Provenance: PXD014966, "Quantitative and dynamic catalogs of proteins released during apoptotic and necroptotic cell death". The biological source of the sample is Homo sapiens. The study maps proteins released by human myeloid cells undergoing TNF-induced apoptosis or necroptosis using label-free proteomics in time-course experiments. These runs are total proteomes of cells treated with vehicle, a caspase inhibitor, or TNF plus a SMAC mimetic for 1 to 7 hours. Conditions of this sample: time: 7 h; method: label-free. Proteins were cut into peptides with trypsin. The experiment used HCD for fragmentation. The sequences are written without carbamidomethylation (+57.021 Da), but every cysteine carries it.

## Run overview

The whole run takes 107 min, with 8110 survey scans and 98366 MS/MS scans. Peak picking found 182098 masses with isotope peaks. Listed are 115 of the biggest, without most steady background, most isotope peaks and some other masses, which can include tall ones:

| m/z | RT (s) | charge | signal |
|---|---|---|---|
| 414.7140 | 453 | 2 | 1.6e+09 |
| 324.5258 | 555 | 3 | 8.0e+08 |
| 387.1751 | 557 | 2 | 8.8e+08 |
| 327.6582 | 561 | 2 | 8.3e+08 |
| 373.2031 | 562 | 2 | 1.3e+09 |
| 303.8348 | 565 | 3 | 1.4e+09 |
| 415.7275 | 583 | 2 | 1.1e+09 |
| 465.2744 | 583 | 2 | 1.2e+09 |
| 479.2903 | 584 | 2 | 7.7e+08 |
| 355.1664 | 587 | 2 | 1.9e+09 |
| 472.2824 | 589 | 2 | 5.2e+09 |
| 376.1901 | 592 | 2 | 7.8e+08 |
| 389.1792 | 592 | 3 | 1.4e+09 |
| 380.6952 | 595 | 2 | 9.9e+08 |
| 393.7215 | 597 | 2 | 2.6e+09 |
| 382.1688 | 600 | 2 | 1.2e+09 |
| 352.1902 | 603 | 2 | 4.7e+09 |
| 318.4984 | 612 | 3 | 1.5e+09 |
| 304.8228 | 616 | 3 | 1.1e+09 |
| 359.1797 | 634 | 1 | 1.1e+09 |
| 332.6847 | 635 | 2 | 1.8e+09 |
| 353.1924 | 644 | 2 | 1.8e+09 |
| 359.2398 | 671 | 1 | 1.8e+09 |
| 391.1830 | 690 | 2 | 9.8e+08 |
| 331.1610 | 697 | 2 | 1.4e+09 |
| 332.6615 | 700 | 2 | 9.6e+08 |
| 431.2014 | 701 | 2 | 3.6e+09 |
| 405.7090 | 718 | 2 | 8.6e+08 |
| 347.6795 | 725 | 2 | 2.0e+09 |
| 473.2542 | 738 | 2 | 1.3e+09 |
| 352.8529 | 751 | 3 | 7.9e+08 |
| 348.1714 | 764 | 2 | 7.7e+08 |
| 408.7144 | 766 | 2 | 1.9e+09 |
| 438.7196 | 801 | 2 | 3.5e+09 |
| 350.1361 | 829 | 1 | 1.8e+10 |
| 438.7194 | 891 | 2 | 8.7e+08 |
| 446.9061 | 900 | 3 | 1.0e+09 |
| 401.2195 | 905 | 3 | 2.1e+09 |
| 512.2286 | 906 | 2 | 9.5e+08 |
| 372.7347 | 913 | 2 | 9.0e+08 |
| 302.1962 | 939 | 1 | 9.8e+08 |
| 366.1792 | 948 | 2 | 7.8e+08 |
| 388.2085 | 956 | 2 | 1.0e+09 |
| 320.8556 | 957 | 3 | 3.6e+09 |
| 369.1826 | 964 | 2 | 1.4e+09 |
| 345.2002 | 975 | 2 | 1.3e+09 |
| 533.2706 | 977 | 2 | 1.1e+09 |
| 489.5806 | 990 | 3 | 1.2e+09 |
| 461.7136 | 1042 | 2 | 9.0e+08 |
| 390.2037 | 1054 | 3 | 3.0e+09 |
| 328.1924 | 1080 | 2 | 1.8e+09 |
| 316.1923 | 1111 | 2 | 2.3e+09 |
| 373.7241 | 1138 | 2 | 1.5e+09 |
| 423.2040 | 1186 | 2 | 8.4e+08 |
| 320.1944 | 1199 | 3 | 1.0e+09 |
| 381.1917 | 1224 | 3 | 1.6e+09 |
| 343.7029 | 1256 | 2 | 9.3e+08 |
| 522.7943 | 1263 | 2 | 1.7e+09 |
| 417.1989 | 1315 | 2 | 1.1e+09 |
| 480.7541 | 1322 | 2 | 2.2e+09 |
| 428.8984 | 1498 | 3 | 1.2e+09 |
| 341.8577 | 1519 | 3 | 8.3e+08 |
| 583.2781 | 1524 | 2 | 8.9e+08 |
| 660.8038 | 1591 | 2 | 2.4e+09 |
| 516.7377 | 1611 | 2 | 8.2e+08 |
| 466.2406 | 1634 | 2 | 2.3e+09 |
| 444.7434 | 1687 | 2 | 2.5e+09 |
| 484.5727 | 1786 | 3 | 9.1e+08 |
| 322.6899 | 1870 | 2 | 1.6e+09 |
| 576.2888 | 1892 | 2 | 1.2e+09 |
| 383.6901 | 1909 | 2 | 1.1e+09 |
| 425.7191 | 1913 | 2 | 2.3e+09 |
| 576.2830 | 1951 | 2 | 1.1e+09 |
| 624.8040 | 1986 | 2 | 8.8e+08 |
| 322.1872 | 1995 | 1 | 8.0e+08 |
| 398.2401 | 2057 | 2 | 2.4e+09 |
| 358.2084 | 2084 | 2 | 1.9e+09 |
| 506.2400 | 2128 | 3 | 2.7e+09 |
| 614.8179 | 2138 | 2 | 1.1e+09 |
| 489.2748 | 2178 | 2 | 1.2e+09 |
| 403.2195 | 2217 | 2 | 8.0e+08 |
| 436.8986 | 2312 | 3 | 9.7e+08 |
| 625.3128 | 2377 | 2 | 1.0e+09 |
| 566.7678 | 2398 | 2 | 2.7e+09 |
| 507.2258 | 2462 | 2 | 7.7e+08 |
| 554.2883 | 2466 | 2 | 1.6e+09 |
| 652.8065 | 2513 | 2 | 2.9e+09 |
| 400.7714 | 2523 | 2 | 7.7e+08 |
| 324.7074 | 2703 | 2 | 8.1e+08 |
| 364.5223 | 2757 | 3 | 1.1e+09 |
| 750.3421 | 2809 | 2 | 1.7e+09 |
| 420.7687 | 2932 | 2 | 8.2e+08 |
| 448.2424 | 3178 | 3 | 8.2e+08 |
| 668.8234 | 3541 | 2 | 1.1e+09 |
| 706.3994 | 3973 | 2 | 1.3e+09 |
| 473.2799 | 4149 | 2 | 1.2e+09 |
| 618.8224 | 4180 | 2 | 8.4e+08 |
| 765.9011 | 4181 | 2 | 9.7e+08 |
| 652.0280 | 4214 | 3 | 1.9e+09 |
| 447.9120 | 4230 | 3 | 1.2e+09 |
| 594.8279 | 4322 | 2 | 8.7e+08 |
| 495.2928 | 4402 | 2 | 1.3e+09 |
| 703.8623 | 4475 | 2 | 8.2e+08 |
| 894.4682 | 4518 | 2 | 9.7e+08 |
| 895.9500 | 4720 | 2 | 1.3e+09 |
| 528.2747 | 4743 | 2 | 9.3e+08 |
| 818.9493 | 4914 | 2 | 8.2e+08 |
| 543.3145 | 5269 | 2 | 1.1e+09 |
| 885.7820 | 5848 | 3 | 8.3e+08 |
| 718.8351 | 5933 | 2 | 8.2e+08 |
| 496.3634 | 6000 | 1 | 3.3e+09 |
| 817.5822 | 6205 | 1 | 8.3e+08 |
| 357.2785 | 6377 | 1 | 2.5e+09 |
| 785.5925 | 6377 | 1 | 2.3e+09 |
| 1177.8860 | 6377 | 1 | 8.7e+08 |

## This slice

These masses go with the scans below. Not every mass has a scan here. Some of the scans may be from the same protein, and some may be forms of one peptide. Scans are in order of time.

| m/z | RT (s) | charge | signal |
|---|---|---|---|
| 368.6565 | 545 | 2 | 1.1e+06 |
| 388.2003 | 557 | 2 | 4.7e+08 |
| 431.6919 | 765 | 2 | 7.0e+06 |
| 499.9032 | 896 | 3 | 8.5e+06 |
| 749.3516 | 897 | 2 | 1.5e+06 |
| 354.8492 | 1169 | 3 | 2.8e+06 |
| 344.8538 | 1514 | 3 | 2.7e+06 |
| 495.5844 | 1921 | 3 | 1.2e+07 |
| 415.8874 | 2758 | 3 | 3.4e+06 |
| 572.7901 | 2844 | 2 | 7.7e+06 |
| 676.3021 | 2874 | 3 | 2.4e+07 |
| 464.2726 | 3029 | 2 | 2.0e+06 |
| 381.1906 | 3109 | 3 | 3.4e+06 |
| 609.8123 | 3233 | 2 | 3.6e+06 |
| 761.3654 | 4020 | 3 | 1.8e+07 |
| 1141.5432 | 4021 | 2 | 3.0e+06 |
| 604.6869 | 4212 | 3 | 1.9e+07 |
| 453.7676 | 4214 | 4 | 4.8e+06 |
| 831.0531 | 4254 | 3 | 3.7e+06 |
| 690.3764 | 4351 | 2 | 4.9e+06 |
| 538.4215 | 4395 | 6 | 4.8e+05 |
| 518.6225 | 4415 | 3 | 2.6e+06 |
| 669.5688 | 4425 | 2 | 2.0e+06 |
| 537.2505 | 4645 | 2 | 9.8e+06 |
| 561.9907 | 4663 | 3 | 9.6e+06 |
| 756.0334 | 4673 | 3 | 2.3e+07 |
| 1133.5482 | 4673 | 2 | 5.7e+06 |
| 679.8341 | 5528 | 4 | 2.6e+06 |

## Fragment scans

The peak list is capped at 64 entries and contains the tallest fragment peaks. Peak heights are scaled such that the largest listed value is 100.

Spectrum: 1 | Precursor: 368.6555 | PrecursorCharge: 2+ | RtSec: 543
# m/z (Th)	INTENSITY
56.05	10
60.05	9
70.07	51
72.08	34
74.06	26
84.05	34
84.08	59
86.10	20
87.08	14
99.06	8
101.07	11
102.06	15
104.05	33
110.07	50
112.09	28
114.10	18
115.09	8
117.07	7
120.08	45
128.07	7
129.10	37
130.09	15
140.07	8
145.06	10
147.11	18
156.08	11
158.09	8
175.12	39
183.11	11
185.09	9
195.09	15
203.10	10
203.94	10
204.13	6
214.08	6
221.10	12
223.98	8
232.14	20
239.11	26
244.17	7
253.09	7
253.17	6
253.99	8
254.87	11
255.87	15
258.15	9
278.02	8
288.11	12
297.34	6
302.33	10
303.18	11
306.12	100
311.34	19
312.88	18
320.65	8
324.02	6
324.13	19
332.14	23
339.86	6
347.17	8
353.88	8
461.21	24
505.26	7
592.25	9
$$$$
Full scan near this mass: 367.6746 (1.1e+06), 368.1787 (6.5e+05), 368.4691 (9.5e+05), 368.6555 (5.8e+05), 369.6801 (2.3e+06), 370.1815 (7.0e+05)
ID: GSMNDGR
Match confidence: 90%
Lower-ranked matches: nothing close
Protein: FACT complex subunit SSRP1 (SSRP1, Q08945)
Peak identities: y1 +R = 175.12, y2 +G = 232.14, y3 +D = 347.17, y4 +N = 461.21, y5 +M = 592.25, b2 +GS = 145.06, y1-NH3 = 158.09, a2 = 117.07, imm. S = 60.05, imm. M = 104.05, imm. R-NH3 = 112.09

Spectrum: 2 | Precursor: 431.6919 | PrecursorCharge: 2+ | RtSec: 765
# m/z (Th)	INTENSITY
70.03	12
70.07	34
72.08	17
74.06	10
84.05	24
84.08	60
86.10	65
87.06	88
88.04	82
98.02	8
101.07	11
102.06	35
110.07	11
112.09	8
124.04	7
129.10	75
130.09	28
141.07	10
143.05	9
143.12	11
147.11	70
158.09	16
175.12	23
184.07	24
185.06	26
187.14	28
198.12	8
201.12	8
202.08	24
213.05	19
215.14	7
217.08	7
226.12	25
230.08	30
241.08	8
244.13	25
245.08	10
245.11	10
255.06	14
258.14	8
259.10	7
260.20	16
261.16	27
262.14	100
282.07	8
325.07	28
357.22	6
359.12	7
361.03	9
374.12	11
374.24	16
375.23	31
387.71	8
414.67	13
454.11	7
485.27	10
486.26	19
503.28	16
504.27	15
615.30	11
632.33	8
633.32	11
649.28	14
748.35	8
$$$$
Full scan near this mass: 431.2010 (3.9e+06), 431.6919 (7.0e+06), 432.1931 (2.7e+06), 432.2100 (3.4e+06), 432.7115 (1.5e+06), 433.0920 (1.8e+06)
ID: NDEELN(+0.98)K
Match confidence: 95%
Lower-ranked matches: nothing close
Protein: Histone H2AX (H2AX, P16104) (or a close relative)
Peak identities: y1 +K = 147.11, y2 +N(+0.98) = 262.14, y3 +L = 375.23, y4 +E = 504.27, y5 +E = 633.32, b2 +ND = 230.08, b3 +E = 359.12, y1-H2O = 129.10, y1-NH3 = 130.09, y2-H2O = 244.13, y2-NH3 = 245.11, y3-H2O = 357.22, y4-H2O = 486.26, y5-H2O = 615.30, b2-NH3 = 213.05, a1 = 87.06, a2 = 202.08, internal-DEE = 374.12, imm. E-H2O = 84.05, imm. K-NH3 = 84.08, imm. L/I = 86.10, imm. D = 88.04, imm. E = 102.06

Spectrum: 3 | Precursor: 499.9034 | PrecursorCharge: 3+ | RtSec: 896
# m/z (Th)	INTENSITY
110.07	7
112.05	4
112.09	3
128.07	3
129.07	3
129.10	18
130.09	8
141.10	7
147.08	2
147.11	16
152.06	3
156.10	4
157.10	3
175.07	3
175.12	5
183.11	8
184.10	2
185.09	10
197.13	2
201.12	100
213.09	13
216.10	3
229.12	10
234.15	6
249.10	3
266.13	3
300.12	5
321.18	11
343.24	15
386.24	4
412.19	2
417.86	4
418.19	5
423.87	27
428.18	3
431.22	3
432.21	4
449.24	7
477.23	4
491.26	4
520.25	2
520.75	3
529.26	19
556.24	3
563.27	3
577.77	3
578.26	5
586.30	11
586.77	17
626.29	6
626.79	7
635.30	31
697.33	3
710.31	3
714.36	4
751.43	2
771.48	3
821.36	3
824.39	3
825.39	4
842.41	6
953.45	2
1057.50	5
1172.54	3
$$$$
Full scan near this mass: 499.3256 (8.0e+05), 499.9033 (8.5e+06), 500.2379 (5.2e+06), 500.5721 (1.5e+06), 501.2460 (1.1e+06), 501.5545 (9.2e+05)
ID: DLPDSQQQHQSSK
Match confidence: 99%
Lower-ranked matches: nothing close
Protein: Bromodomain-containing protein 2 (BRD2, P25440)
Peak identities: y1 +K = 147.11, y2 +S = 234.15, y3 +S = 321.18, y4 +Q = 449.24, y5 +H = 586.30, y6 +Q = 714.36, y7 +Q = 842.41, y9 +SQ = 1057.50, y9++ = 529.26, y10 +D = 1172.54, y10++ = 586.77, y11++ +P = 635.30, y11+++ = 423.87, b2 +DL = 229.12, y1-H2O = 129.10, y1-NH3 = 130.09, y4-H2O = 431.22, y4-NH3 = 432.21, y6-NH3 = 697.33, y7-NH3 = 825.39, y8-NH3 = 953.45, y8-NH3++ = 477.23, y9-H2O++ = 520.25, y9-NH3++ = 520.75, y10-H2O++ = 577.77, y10-NH3++ = 578.26, y11-H2O++ = 626.29, y11-NH3++ = 626.79, a2 = 201.12, internal-SS-CO = 147.08, internal-SS = 175.07, internal-PD-CO = 185.09, internal-PD = 213.09, internal-SQ = 216.10, internal-QH = 266.13, internal-PDS = 300.12, internal-PDSQ = 428.18, internal-PDSQQ = 556.24, imm. H = 110.07

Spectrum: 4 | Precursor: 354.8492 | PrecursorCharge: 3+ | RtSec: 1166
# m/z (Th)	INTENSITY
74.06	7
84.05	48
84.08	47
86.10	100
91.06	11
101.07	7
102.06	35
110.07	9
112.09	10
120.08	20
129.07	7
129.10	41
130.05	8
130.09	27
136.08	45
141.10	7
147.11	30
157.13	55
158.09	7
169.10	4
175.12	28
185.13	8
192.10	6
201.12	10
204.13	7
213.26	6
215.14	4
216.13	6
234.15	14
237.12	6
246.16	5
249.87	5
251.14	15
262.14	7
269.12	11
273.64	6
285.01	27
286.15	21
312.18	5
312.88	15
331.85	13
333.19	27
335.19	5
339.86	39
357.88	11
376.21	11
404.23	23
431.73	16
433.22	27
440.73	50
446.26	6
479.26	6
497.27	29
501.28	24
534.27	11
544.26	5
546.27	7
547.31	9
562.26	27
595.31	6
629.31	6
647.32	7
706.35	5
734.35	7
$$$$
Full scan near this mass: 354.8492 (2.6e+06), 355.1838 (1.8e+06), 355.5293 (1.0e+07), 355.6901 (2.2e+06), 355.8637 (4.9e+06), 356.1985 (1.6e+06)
ID: REFEPASAR
Match confidence: 99%
Lower-ranked matches: nothing close
Protein: Ubiquitin carboxyl-terminal hydrolase 39 (USP39, Q53GS9)
Peak identities: y1 +R = 175.12, y2 +A = 246.16, y3 +S = 333.19, y4 +A = 404.23, y5 +P = 501.28, y5++ = 251.14, b2 +RE = 286.15, b3 +F = 433.22, b4 +E = 562.26, y1-NH3 = 158.09, b2-NH3 = 269.12, b4-H2O = 544.26, a4 = 534.27, imm. E-H2O = 84.05, imm. E = 102.06, imm. R-NH3 = 112.09, imm. F = 120.08

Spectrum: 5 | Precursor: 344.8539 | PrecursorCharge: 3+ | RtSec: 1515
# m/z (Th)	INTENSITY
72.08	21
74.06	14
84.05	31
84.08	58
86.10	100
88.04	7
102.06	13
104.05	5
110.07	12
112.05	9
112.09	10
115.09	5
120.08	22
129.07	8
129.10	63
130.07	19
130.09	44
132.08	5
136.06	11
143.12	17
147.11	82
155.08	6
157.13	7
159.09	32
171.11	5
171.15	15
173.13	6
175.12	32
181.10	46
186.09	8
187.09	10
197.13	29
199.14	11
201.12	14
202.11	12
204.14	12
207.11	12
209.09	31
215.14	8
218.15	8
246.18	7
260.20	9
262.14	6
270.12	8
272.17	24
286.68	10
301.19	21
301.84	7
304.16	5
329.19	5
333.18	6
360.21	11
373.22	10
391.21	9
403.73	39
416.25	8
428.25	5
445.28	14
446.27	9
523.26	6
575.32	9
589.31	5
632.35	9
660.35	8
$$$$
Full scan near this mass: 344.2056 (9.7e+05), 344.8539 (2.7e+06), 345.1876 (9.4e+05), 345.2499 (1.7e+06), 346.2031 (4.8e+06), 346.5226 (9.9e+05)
ID: EPSFRPTAK
Match confidence: 99%
Lower-ranked matches: nothing close
Protein: Serine/threonine-protein kinase 24 (STK24, Q9Y6E0)
Peak identities: y1 +K = 147.11, y1++ = 74.06, y2 +A = 218.15, y4 +PT = 416.25, y5++ +R = 286.68, y6++ +F = 360.21, y7++ +S = 403.73, y8+++ +P = 301.84, y1-H2O = 129.10, y1-NH3 = 130.09, y2-NH3 = 201.12, y3-H2O = 301.19, b2-H2O = 209.09, a1 = 102.06, internal-SFR = 391.21, imm. E-H2O = 84.05, imm. K-NH3 = 84.08, imm. R-NH3 = 112.09, imm. F = 120.08

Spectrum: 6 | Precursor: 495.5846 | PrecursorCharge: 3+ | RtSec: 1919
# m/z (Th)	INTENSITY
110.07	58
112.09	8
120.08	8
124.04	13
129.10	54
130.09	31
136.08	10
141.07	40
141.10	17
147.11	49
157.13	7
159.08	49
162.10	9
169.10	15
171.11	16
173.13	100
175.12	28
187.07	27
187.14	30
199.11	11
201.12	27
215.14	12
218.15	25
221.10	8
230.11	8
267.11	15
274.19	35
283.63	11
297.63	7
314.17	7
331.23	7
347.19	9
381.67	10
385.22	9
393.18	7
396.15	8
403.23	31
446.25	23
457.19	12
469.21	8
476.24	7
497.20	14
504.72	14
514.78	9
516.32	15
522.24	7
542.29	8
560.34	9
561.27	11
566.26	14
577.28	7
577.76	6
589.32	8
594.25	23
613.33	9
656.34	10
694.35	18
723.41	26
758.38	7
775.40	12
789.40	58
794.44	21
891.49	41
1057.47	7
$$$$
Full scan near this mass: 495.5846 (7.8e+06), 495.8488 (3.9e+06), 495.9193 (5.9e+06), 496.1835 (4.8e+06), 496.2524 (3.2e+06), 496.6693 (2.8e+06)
ID: PTEEHPAYTQIAK
Match confidence: 99%
Lower-ranked matches: nothing close
Protein: Secretory carrier-associated membrane protein 1 (SCAMP1, O15126)
Peak identities: y1 +K = 147.11, y2 +A = 218.15, y3 +I = 331.23, y5 +TQ = 560.34, y6 +Y = 723.41, y7 +A = 794.44, y8 +P = 891.49, y8++ = 446.25, y9++ +H = 514.78, y12++ +TEE = 694.35, b2 +PT = 199.11, b4 +EE = 457.19, b5 +H = 594.25, b5++ = 297.63, b7++ +PA = 381.67, b10++ +YTQ = 577.76, y1-H2O = 129.10, y1-NH3 = 130.09, y2-NH3 = 201.12, b9-H2O++ = 504.72, a2 = 171.11, a5 = 566.26, internal-YTQ = 393.18, internal-EEH = 396.15, internal-TEEH = 497.20, internal-PAYTQ = 561.27, imm. H = 110.07, imm. Y = 136.08

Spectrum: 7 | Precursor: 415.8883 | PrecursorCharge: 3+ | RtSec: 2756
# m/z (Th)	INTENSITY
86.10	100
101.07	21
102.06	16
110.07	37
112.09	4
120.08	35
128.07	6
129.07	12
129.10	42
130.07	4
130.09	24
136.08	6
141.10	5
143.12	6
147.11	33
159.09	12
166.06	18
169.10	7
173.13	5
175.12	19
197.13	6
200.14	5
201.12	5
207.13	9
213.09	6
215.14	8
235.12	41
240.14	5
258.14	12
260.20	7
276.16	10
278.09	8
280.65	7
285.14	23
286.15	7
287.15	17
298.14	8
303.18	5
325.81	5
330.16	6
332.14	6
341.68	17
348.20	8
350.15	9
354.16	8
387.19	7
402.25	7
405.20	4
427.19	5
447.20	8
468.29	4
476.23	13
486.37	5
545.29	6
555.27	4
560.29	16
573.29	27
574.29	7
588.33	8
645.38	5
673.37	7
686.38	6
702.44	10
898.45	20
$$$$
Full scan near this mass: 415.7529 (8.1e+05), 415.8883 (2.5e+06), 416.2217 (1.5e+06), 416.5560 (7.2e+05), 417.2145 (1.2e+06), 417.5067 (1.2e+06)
ID: LPHPDLPAEEK
Match confidence: 99%
Lower-ranked matches: nothing close
Protein: Ubiquitin carboxyl-terminal hydrolase 39 (USP39, Q53GS9)
Peak identities: y1 +K = 147.11, y2 +E = 276.16, y3 +E = 405.20, y4 +A = 476.23, y5 +P = 573.29, y5++ = 287.15, y6 +L = 686.38, y8 +PD = 898.45, b3 +LPH = 348.20, b5 +PD = 560.29, b5++ = 280.65, b6 +L = 673.37, y1-H2O = 129.10, y1-NH3 = 130.09, y2-H2O = 258.14, y3-H2O = 387.19, y5-H2O = 555.27, a6 = 645.38, internal-PA-CO = 141.10, internal-PA = 169.10, internal-PH-CO = 207.13, internal-PD = 213.09, internal-PH = 235.12, internal-PAE = 298.14, internal-HPD = 350.15, internal-PAEE = 427.19, internal-PHPD = 447.20, imm. L/I = 86.10, imm. E = 102.06, imm. H = 110.07

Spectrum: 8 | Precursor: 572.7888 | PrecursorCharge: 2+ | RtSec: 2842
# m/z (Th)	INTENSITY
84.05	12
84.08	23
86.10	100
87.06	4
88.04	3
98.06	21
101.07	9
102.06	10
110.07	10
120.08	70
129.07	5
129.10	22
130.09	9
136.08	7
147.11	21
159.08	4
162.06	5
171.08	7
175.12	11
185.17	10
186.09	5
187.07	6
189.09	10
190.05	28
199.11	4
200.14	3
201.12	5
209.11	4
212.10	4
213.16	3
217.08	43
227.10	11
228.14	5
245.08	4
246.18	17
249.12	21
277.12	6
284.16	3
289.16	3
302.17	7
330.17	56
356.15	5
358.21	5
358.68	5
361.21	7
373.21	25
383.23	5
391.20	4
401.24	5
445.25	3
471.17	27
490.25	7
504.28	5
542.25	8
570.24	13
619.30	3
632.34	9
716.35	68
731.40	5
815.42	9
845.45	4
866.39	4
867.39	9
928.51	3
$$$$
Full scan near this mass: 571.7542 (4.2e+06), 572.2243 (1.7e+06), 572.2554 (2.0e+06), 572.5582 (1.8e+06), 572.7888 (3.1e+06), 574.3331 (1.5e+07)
ID: TDLVPEEDVK
Match confidence: 99%
Lower-ranked matches: nothing close
Protein: Zinc-regulated GTPase metalloprotein activator 1B (ZNG1B, Q8IUF1) (or a close relative)
Peak identities: y1 +K = 147.11, y2 +V = 246.18, y3 +D = 361.21, y4 +E = 490.25, y5 +E = 619.30, y6 +P = 716.35, y6++ = 358.68, y7 +V = 815.42, y8 +L = 928.51, b2 +TD = 217.08, b3 +L = 330.17, y1-H2O = 129.10, y1-NH3 = 130.09, a2 = 189.09, a3 = 302.17, internal-LV-CO = 185.17, internal-PE-CO = 199.11, internal-LV = 213.16, internal-PE = 227.10, internal-ED = 245.08, internal-PEE = 356.15, internal-PEED = 471.17, internal-PEEDV = 570.24, imm. E-H2O = 84.05, imm. K-NH3 = 84.08, imm. L/I = 86.10, imm. D = 88.04, imm. E = 102.06

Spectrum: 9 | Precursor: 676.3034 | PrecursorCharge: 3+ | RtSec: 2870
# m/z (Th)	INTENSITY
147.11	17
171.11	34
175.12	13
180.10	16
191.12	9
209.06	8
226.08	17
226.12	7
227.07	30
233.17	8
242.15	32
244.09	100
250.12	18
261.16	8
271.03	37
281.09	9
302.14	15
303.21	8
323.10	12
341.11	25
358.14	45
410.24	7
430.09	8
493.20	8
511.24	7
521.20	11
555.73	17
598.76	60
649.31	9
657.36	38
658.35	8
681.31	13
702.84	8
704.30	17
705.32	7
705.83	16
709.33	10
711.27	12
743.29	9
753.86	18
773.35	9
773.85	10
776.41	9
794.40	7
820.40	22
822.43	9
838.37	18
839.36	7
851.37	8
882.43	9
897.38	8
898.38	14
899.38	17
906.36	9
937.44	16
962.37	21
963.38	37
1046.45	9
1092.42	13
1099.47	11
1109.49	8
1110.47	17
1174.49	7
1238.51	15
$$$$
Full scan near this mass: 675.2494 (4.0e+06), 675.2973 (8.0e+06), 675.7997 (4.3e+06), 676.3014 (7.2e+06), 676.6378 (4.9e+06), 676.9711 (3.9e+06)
ID: no confident match

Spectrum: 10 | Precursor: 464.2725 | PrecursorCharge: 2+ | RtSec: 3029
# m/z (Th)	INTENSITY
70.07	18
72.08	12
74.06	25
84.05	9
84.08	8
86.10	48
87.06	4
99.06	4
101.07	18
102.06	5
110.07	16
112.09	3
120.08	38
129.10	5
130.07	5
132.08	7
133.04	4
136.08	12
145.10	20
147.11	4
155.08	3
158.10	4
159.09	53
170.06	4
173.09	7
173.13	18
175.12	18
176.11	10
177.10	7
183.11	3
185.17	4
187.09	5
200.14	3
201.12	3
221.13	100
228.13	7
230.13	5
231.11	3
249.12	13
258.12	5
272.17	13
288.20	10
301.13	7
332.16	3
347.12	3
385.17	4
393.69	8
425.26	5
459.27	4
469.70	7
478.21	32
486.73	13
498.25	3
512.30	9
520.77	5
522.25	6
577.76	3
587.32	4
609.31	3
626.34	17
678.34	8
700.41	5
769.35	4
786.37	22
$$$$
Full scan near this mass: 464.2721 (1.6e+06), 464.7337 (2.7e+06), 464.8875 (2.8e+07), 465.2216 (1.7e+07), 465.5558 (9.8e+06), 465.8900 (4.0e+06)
ID: LNLQNIGR
Match confidence: 90%
Lower-ranked matches: nothing close
Protein: Ankyrin repeat and LEM domain-containing protein 2 (ANKLE2, Q86XL3)
Peak identities: y1 +R = 175.12, y4 +NIG = 459.27, y5 +Q = 587.32, y6 +L = 700.41, b2 +LN = 228.13, a2 = 200.14, imm. Q-NH3 = 84.05, imm. L/I = 86.10, imm. N = 87.06, imm. Q = 101.07, imm. R-NH3 = 112.09
Probably mixed in: TFTAWCNSHLR, 3+, precursor 464.89. Ions: b2 = 249.12, y2 = 288.20, y3 = 425.26, y4 = 512.30, y5 = 626.34, y6 = 786.37

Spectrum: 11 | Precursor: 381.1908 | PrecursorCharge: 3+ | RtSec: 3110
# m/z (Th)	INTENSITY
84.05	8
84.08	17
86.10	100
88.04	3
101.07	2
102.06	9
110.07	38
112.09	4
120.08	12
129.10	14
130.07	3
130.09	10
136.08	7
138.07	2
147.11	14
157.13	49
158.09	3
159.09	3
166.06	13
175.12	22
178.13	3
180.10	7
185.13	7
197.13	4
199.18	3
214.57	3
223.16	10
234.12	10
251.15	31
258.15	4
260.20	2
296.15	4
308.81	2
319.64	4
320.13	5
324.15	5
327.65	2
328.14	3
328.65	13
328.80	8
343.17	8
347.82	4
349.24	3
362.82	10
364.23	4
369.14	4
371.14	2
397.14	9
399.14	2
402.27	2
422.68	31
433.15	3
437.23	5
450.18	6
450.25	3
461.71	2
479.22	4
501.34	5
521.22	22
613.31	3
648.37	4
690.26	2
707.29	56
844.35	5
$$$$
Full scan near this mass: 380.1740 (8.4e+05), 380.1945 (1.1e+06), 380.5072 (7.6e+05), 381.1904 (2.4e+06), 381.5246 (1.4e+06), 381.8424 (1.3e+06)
ID: ALLHWACDR
Match confidence: 99%
Lower-ranked matches: nothing close
Protein: Acyl-CoA-binding domain-containing protein 6 (ACBD6, Q9BR61)
Peak identities: y1 +R = 175.12, y3 +CD = 450.18, y4 +A = 521.22, y5 +W = 707.29, y6 +H = 844.35, y6++ = 422.68, y7++ +L = 479.22, b2 +AL = 185.13, y1-NH3 = 158.09, y3-NH3 = 433.15, y5-NH3 = 690.26, a2 = 157.13, internal-LH-CO = 223.16, internal-LH = 251.15, internal-HW-CO = 296.15, internal-HW = 324.15, internal-LLH = 364.23, internal-LHW = 437.23, imm. L/I = 86.10, imm. D = 88.04, imm. H = 110.07, imm. R-NH3 = 112.09, imm. W = 159.09

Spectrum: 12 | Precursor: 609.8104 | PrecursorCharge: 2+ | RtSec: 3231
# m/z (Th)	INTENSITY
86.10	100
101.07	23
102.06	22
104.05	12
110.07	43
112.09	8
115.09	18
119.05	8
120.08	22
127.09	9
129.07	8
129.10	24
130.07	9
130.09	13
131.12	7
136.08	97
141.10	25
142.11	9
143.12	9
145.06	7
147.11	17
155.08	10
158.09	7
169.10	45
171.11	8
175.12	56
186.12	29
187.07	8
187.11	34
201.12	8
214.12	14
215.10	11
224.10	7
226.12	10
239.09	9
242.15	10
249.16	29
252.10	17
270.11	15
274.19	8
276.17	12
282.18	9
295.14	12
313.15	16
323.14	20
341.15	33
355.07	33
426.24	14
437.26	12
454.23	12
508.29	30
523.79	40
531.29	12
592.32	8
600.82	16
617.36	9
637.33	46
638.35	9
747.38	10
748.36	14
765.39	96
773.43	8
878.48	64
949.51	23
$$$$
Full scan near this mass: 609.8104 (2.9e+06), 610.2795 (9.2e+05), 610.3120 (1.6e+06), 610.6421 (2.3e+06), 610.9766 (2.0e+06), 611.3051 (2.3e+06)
ID: N(+0.98)GPALQEAYVR
Match confidence: 99%
Lower-ranked matches: nothing close
Protein: Drebrin-like protein (DBNL, Q9UJU6)
Peak identities: y1 +R = 175.12, y2 +V = 274.19, y3 +Y = 437.26, y4 +A = 508.29, y5 +E = 637.33, y6 +Q = 765.39, y7 +L = 878.48, y8 +A = 949.51, y9++ +P = 523.79, b3 +N(+0.98)GP = 270.11, b4 +A = 341.15, b5 +L = 454.23, y1-NH3 = 158.09, y6-H2O = 747.38, y6-NH3 = 748.36, b3-H2O = 252.10, b4-H2O = 323.14, a2 = 145.06, a4 = 313.15, a5 = 426.24, internal-GP-CO = 127.09, internal-PA-CO = 141.10, internal-GP = 155.08, internal-PA = 169.10, internal-GPA = 226.12, internal-LQ = 242.15, internal-PAL = 282.18, imm. L/I = 86.10, imm. Q = 101.07, imm. E = 102.06, imm. R-NH3 = 112.09, imm. Y = 136.08

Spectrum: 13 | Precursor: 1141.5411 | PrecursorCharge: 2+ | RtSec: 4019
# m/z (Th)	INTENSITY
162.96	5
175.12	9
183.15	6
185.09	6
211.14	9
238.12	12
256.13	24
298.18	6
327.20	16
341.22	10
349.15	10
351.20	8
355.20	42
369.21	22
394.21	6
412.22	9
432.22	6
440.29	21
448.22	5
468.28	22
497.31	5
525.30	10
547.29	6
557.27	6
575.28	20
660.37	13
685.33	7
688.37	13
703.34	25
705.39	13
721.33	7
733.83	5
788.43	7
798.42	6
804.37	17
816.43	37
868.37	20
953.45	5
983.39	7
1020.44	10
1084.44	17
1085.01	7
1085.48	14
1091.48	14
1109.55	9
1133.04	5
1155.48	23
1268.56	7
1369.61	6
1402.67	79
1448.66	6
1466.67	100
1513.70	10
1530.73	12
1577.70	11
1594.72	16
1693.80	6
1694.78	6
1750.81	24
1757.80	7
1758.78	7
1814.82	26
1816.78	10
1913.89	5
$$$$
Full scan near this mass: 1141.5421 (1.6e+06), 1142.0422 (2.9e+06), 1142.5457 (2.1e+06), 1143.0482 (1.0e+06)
ID: IPSAVGYQPTLATDM(+15.99)GTMQER
Match confidence: 95%
Lower-ranked matches: nothing close
Protein: ATP synthase F(1) complex subunit beta, mitochondrial (ATP5F1B, P06576)
Peak identities: y1 +R = 175.12, y3 +QE = 432.22, y6 +GTM = 721.33, y7 +M(+15.99) = 868.37, y8 +D = 983.39, y9 +T = 1084.44, y10 +A = 1155.48, y11 +L = 1268.56, y12 +T = 1369.61, y13 +P = 1466.67, y13++ = 733.83, y14 +Q = 1594.72, y15 +Y = 1757.80, y16 +G = 1814.82, y17 +V = 1913.89, b2 +IP = 211.14, b3 +S = 298.18, b4 +A = 369.21, b5 +V = 468.28, b6 +G = 525.30, b7 +Y = 688.37, b8 +Q = 816.43, y7-CH4SO = 804.37, y9-CH4SO = 1020.44, y10-CH4SO = 1091.48, y13-CH4SO = 1402.67, y13-H2O = 1448.66, y14-CH4SO = 1530.73, y14-NH3 = 1577.70, y15-CH4SO = 1693.80, y16-CH4SO = 1750.81, b4-H2O = 351.20, b8-H2O = 798.42, a2 = 183.15, a4 = 341.22, a5 = 440.29, a6 = 497.31, a7 = 660.37, a8 = 788.43, p-CH4SO++ = 1109.55, p-NH3++ = 1133.04, internal-PS = 185.09, internal-PSA-H2O = 238.12, internal-PSA = 256.13, internal-GYQ = 349.15, internal-PSAV = 355.20, internal-PSAVG = 412.22, internal-VGYQ = 448.22, internal-PSAVGY = 575.28

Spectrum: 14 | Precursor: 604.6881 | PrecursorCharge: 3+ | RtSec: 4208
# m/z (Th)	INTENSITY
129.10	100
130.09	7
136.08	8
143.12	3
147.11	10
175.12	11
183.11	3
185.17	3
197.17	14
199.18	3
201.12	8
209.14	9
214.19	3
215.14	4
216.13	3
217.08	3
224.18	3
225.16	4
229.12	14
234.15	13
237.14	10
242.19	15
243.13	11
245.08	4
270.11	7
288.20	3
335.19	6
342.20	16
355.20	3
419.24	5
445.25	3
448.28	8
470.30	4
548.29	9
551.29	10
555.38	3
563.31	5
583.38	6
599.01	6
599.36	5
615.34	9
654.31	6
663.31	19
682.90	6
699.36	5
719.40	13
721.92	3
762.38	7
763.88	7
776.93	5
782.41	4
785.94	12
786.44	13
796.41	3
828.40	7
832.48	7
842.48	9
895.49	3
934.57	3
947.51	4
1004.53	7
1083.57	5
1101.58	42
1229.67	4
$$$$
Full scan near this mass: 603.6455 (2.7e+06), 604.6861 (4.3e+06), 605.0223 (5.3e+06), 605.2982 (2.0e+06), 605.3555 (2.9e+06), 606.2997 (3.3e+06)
ID: KIEVIKPGDLGVDLTSK
Match confidence: 99%
Lower-ranked matches: nothing close
Protein: Electron transfer flavoprotein subunit beta (ETFB, P38117)
Peak identities: y1 +K = 147.11, y2 +S = 234.15, y3 +T = 335.19, y4 +L = 448.28, y5 +D = 563.31, y7 +GV = 719.40, y8 +L = 832.48, y9 +D = 947.51, y10 +G = 1004.53, y11 +P = 1101.58, y11++ = 551.29, y12 +K = 1229.67, y12++ = 615.34, y15++ +EVI = 785.94, y16++ +I = 842.48, b2 +KI = 242.19, b4 +EV = 470.30, b5 +I = 583.38, b13++ = 682.90, y1-H2O = 129.10, y1-NH3 = 130.09, y2-H2O = 216.13, y11-H2O = 1083.57, y15-H2O++ = 776.93, b2-H2O = 224.18, b2-NH3 = 225.16, a2 = 214.19, a5 = 555.38, p-NH3+++ = 599.01, internal-PGD = 270.11, internal-IEV = 342.20, y15++ M+1 = 786.44

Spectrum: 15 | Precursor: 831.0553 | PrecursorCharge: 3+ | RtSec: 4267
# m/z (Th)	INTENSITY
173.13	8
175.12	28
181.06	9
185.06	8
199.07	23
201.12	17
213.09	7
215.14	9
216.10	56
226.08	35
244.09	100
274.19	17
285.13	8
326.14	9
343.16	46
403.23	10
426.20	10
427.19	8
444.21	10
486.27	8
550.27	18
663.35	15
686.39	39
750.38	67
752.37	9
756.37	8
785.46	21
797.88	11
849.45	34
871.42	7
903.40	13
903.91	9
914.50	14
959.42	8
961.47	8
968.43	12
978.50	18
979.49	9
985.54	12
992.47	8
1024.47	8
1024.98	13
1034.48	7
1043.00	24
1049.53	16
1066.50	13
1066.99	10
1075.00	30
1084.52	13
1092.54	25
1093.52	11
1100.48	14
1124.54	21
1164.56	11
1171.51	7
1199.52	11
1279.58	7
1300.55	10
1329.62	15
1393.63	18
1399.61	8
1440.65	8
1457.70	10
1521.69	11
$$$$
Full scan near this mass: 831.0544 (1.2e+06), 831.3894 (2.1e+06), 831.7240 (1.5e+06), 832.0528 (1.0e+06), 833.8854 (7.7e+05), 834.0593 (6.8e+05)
ID: NEVTLEFHQNDDAEVSLM(+15.99)EVR
Match confidence: 99%
Lower-ranked matches: nothing close
Protein: FACT complex subunit SSRP1 (SSRP1, Q08945)
Peak identities: y1 +R = 175.12, y2 +V = 274.19, y3 +E = 403.23, y4 +M(+15.99) = 550.27, y5 +L = 663.35, y6 +S = 750.38, y7 +V = 849.45, y8 +E = 978.50, y9 +A = 1049.53, y10 +D = 1164.56, y11 +D = 1279.58, y12 +N = 1393.63, y13 +Q = 1521.69, y15++ +FH = 903.40, y17++ +LE = 1024.47, y18++ +T = 1075.00, y19++ +V = 1124.54, b2 +NE = 244.09, b3 +V = 343.16, b4 +T = 444.21, y4-CH4SO = 486.27, y6-CH4SO = 686.39, y7-CH4SO = 785.46, y8-CH4SO = 914.50, y8-NH3 = 961.47, y12-CH4SO = 1329.62, y13-CH4SO = 1457.70, y15-CH4SO++ = 871.42, y16-NH3++ = 959.42, y17-CH4SO++ = 992.47, y18-CH4SO++ = 1043.00, y18-NH3++ = 1066.50, y19-CH4SO++ = 1092.54, b2-H2O = 226.08, b3-NH3 = 326.14, b4-H2O = 426.20, b4-NH3 = 427.19, b19-H2O++ = 1100.48, a2 = 216.10, internal-VT-CO = 173.13, internal-VT = 201.12, internal-TL = 215.14, internal-FH = 285.13, y17++ M+1 = 1024.98

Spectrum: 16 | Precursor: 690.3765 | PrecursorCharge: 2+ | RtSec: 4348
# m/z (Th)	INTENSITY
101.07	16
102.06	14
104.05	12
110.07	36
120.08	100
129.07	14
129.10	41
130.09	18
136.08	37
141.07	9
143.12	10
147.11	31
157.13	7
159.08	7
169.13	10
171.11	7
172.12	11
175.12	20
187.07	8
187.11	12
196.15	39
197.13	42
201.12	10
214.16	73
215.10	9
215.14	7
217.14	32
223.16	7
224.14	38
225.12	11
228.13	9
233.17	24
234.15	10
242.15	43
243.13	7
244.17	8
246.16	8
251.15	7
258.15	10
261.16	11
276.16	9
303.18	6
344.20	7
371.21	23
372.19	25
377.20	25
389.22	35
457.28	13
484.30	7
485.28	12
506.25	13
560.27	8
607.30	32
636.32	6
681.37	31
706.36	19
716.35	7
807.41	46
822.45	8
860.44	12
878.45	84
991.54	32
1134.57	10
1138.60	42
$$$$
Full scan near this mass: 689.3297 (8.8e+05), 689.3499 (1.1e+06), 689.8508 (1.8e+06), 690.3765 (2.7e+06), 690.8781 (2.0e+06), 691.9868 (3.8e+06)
ID: QLFIATVTETEK
Match confidence: 99%
Lower-ranked matches: nothing close
Protein: Zinc-regulated GTPase metalloprotein activator 1B (ZNG1B, Q8IUF1) (or a close relative)
Peak identities: y1 +K = 147.11, y2 +E = 276.16, y3 +T = 377.20, y4 +E = 506.25, y5 +T = 607.30, y6 +V = 706.36, y7 +T = 807.41, y8 +A = 878.45, y9 +I = 991.54, y10 +F = 1138.60, b2 +QL = 242.15, b3 +F = 389.22, y1-H2O = 129.10, y1-NH3 = 130.09, y2-H2O = 258.15, y8-H2O = 860.44, b2-H2O = 224.14, b2-NH3 = 225.12, b3-H2O = 371.21, b3-NH3 = 372.19, b4-NH3 = 485.28, a1 = 101.07, a2 = 214.16, p-H2O++ = 681.37, internal-TV = 201.12, internal-LF-CO = 233.17, internal-LF = 261.16, imm. E = 102.06, imm. F = 120.08

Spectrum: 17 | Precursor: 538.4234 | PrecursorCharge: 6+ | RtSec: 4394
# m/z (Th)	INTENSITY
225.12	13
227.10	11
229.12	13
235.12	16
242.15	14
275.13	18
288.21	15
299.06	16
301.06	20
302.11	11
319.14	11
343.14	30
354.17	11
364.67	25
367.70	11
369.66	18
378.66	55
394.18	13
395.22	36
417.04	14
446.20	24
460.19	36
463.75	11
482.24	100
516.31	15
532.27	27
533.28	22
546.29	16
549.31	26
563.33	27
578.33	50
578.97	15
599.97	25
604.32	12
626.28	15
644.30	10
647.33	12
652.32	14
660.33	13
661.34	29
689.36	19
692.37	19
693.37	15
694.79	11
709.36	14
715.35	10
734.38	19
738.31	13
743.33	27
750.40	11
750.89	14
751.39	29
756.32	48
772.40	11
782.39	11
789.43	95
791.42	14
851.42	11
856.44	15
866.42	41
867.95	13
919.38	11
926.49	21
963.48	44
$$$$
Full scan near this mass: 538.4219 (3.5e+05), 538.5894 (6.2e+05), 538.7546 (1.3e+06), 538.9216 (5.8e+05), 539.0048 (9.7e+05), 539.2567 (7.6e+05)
ID: HHHTDGAYFGTGFPHMLFM(+15.99)VHPEYRPK
Match confidence: 80%
Lower-ranked matches: HHHTDGAYFGTGFPHM(+15.99)LFMVHPEYRPK (10%)
The peaks do not settle the modification site.
Protein: Casein kinase II subunit beta (CSNK2B, P67870)
Peak identities (best match): y4 = 563.33, y5 +E = 692.37, y6 +P = 789.43, y6++ = 395.22, y7 +H = 926.49, y7++ = 463.75, y10++ +FM(+15.99)V = 660.33, y12++ +ML = 782.39, y14+++ +PH = 599.97, b2 +HH = 275.13, b6++ = 343.14, b7 +A = 756.32, b7++ = 378.66, b8 +Y = 919.38, b8++ = 460.19, y6-NH3 = 772.40, y12-CH4SO++ = 750.40, b3-H2O = 394.18, b7-H2O = 738.31, b7-H2O++ = 369.66

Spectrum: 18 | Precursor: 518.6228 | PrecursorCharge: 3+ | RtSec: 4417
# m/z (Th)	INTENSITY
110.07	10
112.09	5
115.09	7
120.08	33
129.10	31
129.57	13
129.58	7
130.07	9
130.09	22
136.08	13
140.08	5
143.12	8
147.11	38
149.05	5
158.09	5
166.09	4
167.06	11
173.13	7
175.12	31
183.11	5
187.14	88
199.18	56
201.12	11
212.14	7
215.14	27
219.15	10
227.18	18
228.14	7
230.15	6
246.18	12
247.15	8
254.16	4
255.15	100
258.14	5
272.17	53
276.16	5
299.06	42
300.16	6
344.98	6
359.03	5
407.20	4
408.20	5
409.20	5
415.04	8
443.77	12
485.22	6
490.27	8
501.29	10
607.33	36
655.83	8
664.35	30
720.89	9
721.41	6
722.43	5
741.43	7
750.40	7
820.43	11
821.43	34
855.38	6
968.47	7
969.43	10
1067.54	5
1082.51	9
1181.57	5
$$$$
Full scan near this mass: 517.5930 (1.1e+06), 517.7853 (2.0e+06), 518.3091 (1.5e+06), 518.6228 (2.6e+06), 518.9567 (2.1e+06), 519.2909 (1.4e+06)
ID: LLNPDDLREEIVK
Match confidence: 99%
Lower-ranked matches: nothing close
Protein: Ankyrin repeat and LEM domain-containing protein 2 (ANKLE2, Q86XL3)
Peak identities: y1 +K = 147.11, y2 +V = 246.18, y7++ = 443.77, y8++ +D = 501.29, y10++ +PD = 607.33, y11++ +N = 664.35, y12++ +L = 720.89, b2 +LL = 227.18, y1-H2O = 129.10, y1-NH3 = 130.09, y11-NH3++ = 655.83, a2 = 199.18, imm. R-NH3 = 112.09

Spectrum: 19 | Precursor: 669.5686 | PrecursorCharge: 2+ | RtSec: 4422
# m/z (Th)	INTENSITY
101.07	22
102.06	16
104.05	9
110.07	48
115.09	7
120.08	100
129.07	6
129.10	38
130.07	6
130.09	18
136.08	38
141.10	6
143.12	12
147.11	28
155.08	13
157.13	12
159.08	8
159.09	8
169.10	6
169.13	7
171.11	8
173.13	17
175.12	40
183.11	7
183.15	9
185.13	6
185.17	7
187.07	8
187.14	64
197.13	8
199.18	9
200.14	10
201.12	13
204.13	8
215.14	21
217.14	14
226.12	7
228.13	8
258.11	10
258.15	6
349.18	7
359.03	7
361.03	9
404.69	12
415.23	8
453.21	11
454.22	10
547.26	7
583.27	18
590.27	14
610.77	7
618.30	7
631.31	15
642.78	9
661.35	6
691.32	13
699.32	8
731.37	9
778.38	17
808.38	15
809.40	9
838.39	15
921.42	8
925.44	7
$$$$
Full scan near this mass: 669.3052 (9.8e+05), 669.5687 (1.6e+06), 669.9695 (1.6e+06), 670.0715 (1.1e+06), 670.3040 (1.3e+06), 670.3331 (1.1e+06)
ID: none found

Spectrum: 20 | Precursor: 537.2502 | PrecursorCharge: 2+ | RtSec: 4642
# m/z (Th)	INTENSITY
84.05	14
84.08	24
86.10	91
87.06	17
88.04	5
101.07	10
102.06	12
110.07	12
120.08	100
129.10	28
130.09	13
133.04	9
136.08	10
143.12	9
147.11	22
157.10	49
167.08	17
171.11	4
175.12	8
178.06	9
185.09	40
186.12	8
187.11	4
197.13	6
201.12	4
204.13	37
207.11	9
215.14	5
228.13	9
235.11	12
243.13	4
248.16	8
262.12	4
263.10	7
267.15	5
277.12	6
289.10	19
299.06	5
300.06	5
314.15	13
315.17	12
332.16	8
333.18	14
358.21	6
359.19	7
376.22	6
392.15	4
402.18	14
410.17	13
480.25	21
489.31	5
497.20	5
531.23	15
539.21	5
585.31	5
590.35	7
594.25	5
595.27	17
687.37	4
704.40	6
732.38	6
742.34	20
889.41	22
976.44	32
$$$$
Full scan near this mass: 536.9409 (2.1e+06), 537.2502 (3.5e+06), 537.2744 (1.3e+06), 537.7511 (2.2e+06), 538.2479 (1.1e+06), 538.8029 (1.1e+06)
ID: PSFFDFEGK
Match confidence: 99%
Lower-ranked matches: nothing close
Protein: Acyl-CoA-binding domain-containing protein 6 (ACBD6, Q9BR61)
Peak identities: y1 +K = 147.11, y2 +G = 204.13, y3 +E = 333.18, y4 +F = 480.25, y5 +D = 595.27, y6 +F = 742.34, y7 +F = 889.41, y8 +S = 976.44, b2 +PS = 185.09, b3 +F = 332.16, y1-H2O = 129.10, y1-NH3 = 130.09, y2-H2O = 186.12, y2-NH3 = 187.11, y3-H2O = 315.17, b2-H2O = 167.08, b3-H2O = 314.15, a2 = 157.10, internal-SF-CO = 207.11, internal-SF = 235.11, internal-FD = 263.10, internal-FE = 277.12, internal-DFE = 392.15, internal-FFD = 410.17, internal-SFFD = 497.20, internal-FDFE = 539.21, imm. E-H2O = 84.05, imm. K-NH3 = 84.08, imm. D = 88.04, imm. E = 102.06, imm. F = 120.08

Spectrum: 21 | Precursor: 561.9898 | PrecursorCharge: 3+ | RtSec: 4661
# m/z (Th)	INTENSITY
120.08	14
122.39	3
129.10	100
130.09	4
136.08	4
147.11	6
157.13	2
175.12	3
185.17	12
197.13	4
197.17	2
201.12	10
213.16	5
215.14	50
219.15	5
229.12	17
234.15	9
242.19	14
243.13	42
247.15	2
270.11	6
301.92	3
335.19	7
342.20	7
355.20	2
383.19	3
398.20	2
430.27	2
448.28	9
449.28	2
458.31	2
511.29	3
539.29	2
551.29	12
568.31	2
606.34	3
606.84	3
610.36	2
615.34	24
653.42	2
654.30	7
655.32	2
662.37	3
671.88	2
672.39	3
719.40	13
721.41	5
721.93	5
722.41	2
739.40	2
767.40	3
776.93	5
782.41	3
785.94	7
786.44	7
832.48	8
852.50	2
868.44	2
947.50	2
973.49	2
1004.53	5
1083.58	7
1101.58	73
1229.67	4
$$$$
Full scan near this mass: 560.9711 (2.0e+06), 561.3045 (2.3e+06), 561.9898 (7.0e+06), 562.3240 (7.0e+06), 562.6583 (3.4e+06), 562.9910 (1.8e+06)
Relative to scan 14, the neutral mass is about 128.09 Da lighter. The peaks in common include scan 14's y8, y9, y10, y11, y11++, y12, y12++ and y15++. Shifted by that mass: scan 14's b4 to 342.20 (b3 here).
ID: IEVIKPGDLGVDLTSK
Match confidence: 99%
Lower-ranked matches: nothing close
Protein: Electron transfer flavoprotein subunit beta (ETFB, P38117)
Peak identities: y1 +K = 147.11, y2 +S = 234.15, y3 +T = 335.19, y4 +L = 448.28, y6 +VD = 662.37, y7 +G = 719.40, y8 +L = 832.48, y9 +D = 947.50, y10 +G = 1004.53, y11 +P = 1101.58, y11++ = 551.29, y12 +K = 1229.67, y12++ = 615.34, y13++ +I = 671.88, y14++ +V = 721.41, y15++ +E = 785.94, b2 +IE = 243.13, b3 +V = 342.20, y1-H2O = 129.10, y1-NH3 = 130.09, y4-H2O = 430.27, y11-H2O = 1083.58, y12-H2O++ = 606.34, y15-H2O++ = 776.93, a2 = 215.14, internal-VI-CO = 185.17, internal-EV-CO = 201.12, internal-VI = 213.16, internal-EV = 229.12, internal-IK = 242.19, internal-PGD = 270.11, internal-PGDL = 383.19, internal-KPGD = 398.20, internal-PGDLGV = 539.29, y12-H2O++ M+1 = 606.84, y13++ M+1 = 672.39, y15++ M+1 = 786.44

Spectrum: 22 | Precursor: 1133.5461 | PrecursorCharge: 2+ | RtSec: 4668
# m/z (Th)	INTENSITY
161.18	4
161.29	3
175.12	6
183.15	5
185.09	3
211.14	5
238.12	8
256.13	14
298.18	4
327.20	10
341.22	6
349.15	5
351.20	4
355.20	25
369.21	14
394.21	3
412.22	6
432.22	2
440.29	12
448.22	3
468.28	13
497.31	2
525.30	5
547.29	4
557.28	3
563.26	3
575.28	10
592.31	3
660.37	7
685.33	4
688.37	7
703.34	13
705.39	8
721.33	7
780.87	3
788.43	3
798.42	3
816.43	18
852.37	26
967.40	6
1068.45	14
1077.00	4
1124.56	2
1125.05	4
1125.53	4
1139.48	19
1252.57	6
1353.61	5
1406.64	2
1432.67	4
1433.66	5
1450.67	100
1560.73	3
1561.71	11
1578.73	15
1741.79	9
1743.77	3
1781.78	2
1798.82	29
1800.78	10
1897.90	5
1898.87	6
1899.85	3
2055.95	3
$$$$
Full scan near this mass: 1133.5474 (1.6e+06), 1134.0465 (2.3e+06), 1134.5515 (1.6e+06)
Compared with scan 13, the neutral mass is about 15.99 Da lighter. The peaks in common include scan 13's b4, b5, b6, b7, b8, y1, y3 and y6. Shifted by that mass: scan 13's y7 to 852.37, y8 to 967.40, y9 to 1068.45, y10 to 1139.48, y11 to 1252.57.
ID: IPSAVGYQPTLATDMGTMQER
Match confidence: 99%
Lower-ranked matches: nothing close
Protein: ATP synthase F(1) complex subunit beta, mitochondrial (ATP5F1B, P06576)
Peak identities: y1 +R = 175.12, y3 +QE = 432.22, y4 +M = 563.26, y6 +GT = 721.33, y7 +M = 852.37, y8 +D = 967.40, y9 +T = 1068.45, y10 +A = 1139.48, y11 +L = 1252.57, y12 +T = 1353.61, y13 +P = 1450.67, y14 +Q = 1578.73, y15 +Y = 1741.79, y16 +G = 1798.82, y19 +SAV = 2055.95, y20++ +P = 1077.00, b2 +IP = 211.14, b3 +S = 298.18, b4 +A = 369.21, b5 +V = 468.28, b6 +G = 525.30, b7 +Y = 688.37, b8 +Q = 816.43, y13-H2O = 1432.67, y13-NH3 = 1433.66, y14-H2O = 1560.73, y14-NH3 = 1561.71, y14-H2O++ = 780.87, y16-NH3 = 1781.78, b4-H2O = 351.20, b8-H2O = 798.42, a2 = 183.15, a4 = 341.22, a5 = 440.29, a6 = 497.31, a7 = 660.37, a8 = 788.43, internal-PS = 185.09, internal-PSA-H2O = 238.12, internal-PSA = 256.13, internal-GYQ = 349.15, internal-PSAV = 355.20, internal-PSAVG = 412.22, internal-VGYQ = 448.22, internal-PSAVGY = 575.28

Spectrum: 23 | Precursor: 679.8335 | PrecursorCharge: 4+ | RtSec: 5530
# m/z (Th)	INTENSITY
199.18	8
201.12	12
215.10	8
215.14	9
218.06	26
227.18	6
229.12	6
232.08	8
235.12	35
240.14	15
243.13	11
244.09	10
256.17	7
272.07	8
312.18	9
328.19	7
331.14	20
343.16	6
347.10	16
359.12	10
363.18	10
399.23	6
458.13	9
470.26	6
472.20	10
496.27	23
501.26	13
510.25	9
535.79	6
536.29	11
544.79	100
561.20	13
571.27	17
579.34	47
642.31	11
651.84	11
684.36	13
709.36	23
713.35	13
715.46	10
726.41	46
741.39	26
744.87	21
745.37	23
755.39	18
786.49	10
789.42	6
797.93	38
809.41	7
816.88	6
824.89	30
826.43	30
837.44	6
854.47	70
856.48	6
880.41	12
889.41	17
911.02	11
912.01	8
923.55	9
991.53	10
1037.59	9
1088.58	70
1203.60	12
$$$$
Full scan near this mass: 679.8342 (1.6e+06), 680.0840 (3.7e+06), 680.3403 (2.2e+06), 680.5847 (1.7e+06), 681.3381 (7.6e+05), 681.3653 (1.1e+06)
ID: LDQDVLAALECADVDPHQFPAVHR
Match confidence: 99%
Lower-ranked matches: nothing close
Protein: Ankyrin repeat and LEM domain-containing protein 2 (ANKLE2, Q86XL3)
Peak identities: y5 = 579.34, y6 +F = 726.41, y7 +Q = 854.47, y8 +H = 991.53, y8++ = 496.27, y9 +P = 1088.58, y9++ = 544.79, y10 +D = 1203.60, y11++ +V = 651.84, y12++ +D = 709.36, y13++ +A = 744.87, y14++ +C = 824.89, y15++ +E = 889.41, b2 +LD = 229.12, b4 +QD = 472.20, b5 +V = 571.27, b6 +L = 684.36, b7 +A = 755.39, b8 +A = 826.43, y7-NH3 = 837.44, y9-NH3++ = 536.29, y15-H2O++ = 880.41, b8-NH3 = 809.41, a2 = 201.12, internal-DV = 215.10, internal-LE-CO = 215.14, internal-CA = 232.08, internal-PH = 235.12, internal-LE = 243.13, internal-DQ = 244.09, internal-LAA = 256.17, internal-DVL = 328.19, internal-QDV = 343.16, internal-CAD = 347.10, internal-DQD = 359.12, internal-PHQ = 363.18, internal-DVLA = 399.23, y13++ M+1 = 745.37

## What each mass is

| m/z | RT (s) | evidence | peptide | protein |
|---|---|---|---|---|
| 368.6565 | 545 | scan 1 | GSMNDGR | SSRP1 |
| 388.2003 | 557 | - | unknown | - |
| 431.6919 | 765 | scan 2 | NDEELN(+0.98)K | H2AX (or a close relative) |
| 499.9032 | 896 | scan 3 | DLPDSQQQHQSSK | BRD2 |
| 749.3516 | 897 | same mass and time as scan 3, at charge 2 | DLPDSQQQHQSSK | BRD2 |
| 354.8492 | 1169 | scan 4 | REFEPASAR | USP39 |
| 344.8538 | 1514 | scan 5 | EPSFRPTAK | STK24 |
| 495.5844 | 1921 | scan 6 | PTEEHPAYTQIAK | SCAMP1 |
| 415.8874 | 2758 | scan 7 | LPHPDLPAEEK | USP39 |
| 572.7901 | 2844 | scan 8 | TDLVPEEDVK | ZNG1B (or a close relative) |
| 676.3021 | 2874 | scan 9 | unknown | - |
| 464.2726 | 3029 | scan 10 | LNLQNIGR | ANKLE2 |
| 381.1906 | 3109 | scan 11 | ALLHWACDR | ACBD6 |
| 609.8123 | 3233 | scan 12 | N(+0.98)GPALQEAYVR | DBNL |
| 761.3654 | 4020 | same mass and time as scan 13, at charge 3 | IPSAVGYQPTLATDM(+15.99)GTMQER | ATP5F1B |
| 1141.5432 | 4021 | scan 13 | IPSAVGYQPTLATDM(+15.99)GTMQER | ATP5F1B |
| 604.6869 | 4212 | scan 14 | KIEVIKPGDLGVDLTSK | ETFB |
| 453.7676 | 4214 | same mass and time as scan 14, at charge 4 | KIEVIKPGDLGVDLTSK | ETFB |
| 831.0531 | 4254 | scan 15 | NEVTLEFHQNDDAEVSLM(+15.99)EVR | SSRP1 |
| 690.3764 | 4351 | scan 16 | QLFIATVTETEK | ZNG1B (or a close relative) |
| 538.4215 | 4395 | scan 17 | HHHTDGAYFGTGFPHMLFM(+15.99)VHPEYRPK (site uncertain) | CSNK2B |
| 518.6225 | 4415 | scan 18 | LLNPDDLREEIVK | ANKLE2 |
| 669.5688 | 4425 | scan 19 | unknown | - |
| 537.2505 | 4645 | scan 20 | PSFFDFEGK | ACBD6 |
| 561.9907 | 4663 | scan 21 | IEVIKPGDLGVDLTSK | ETFB |
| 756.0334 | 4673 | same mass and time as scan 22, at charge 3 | IPSAVGYQPTLATDMGTMQER | ATP5F1B |
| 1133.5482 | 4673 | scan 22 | IPSAVGYQPTLATDMGTMQER | ATP5F1B |
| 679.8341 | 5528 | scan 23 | LDQDVLAALECADVDPHQFPAVHR | ANKLE2 |

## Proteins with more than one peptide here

- Scans 1 and 15: 2 peptides of FACT complex subunit SSRP1 (SSRP1, Q08945). These scans cover residues 16-22 and 144-164 of its 709 residues.
- Scans 4 and 7: 2 peptides of Ubiquitin carboxyl-terminal hydrolase 39 (USP39, Q53GS9). These scans cover residues 52-60 and 360-370 of its 565 residues.
- Scans 8 and 16: 2 peptides of Zinc-regulated GTPase metalloprotein activator 1B (ZNG1B, Q8IUF1). These scans cover residues 205-214 and 371-382 of its 395 residues. Each could also come from a close relative.
- Scans 10, 18 and 23: 3 peptides of Ankyrin repeat and LEM domain-containing protein 2 (ANKLE2, Q86XL3). These scans cover residues 74-86, 739-746 and 834-857 of its 938 residues.
- Scans 11 and 20: 2 peptides of Acyl-CoA-binding domain-containing protein 6 (ACBD6, Q9BR61). These scans cover residues 85-93 and 194-202 of its 282 residues.
- Scans 14 and 21: 2 peptides of Electron transfer flavoprotein subunit beta (ETFB, P38117). These scans cover residues 205-221 of its 255 residues.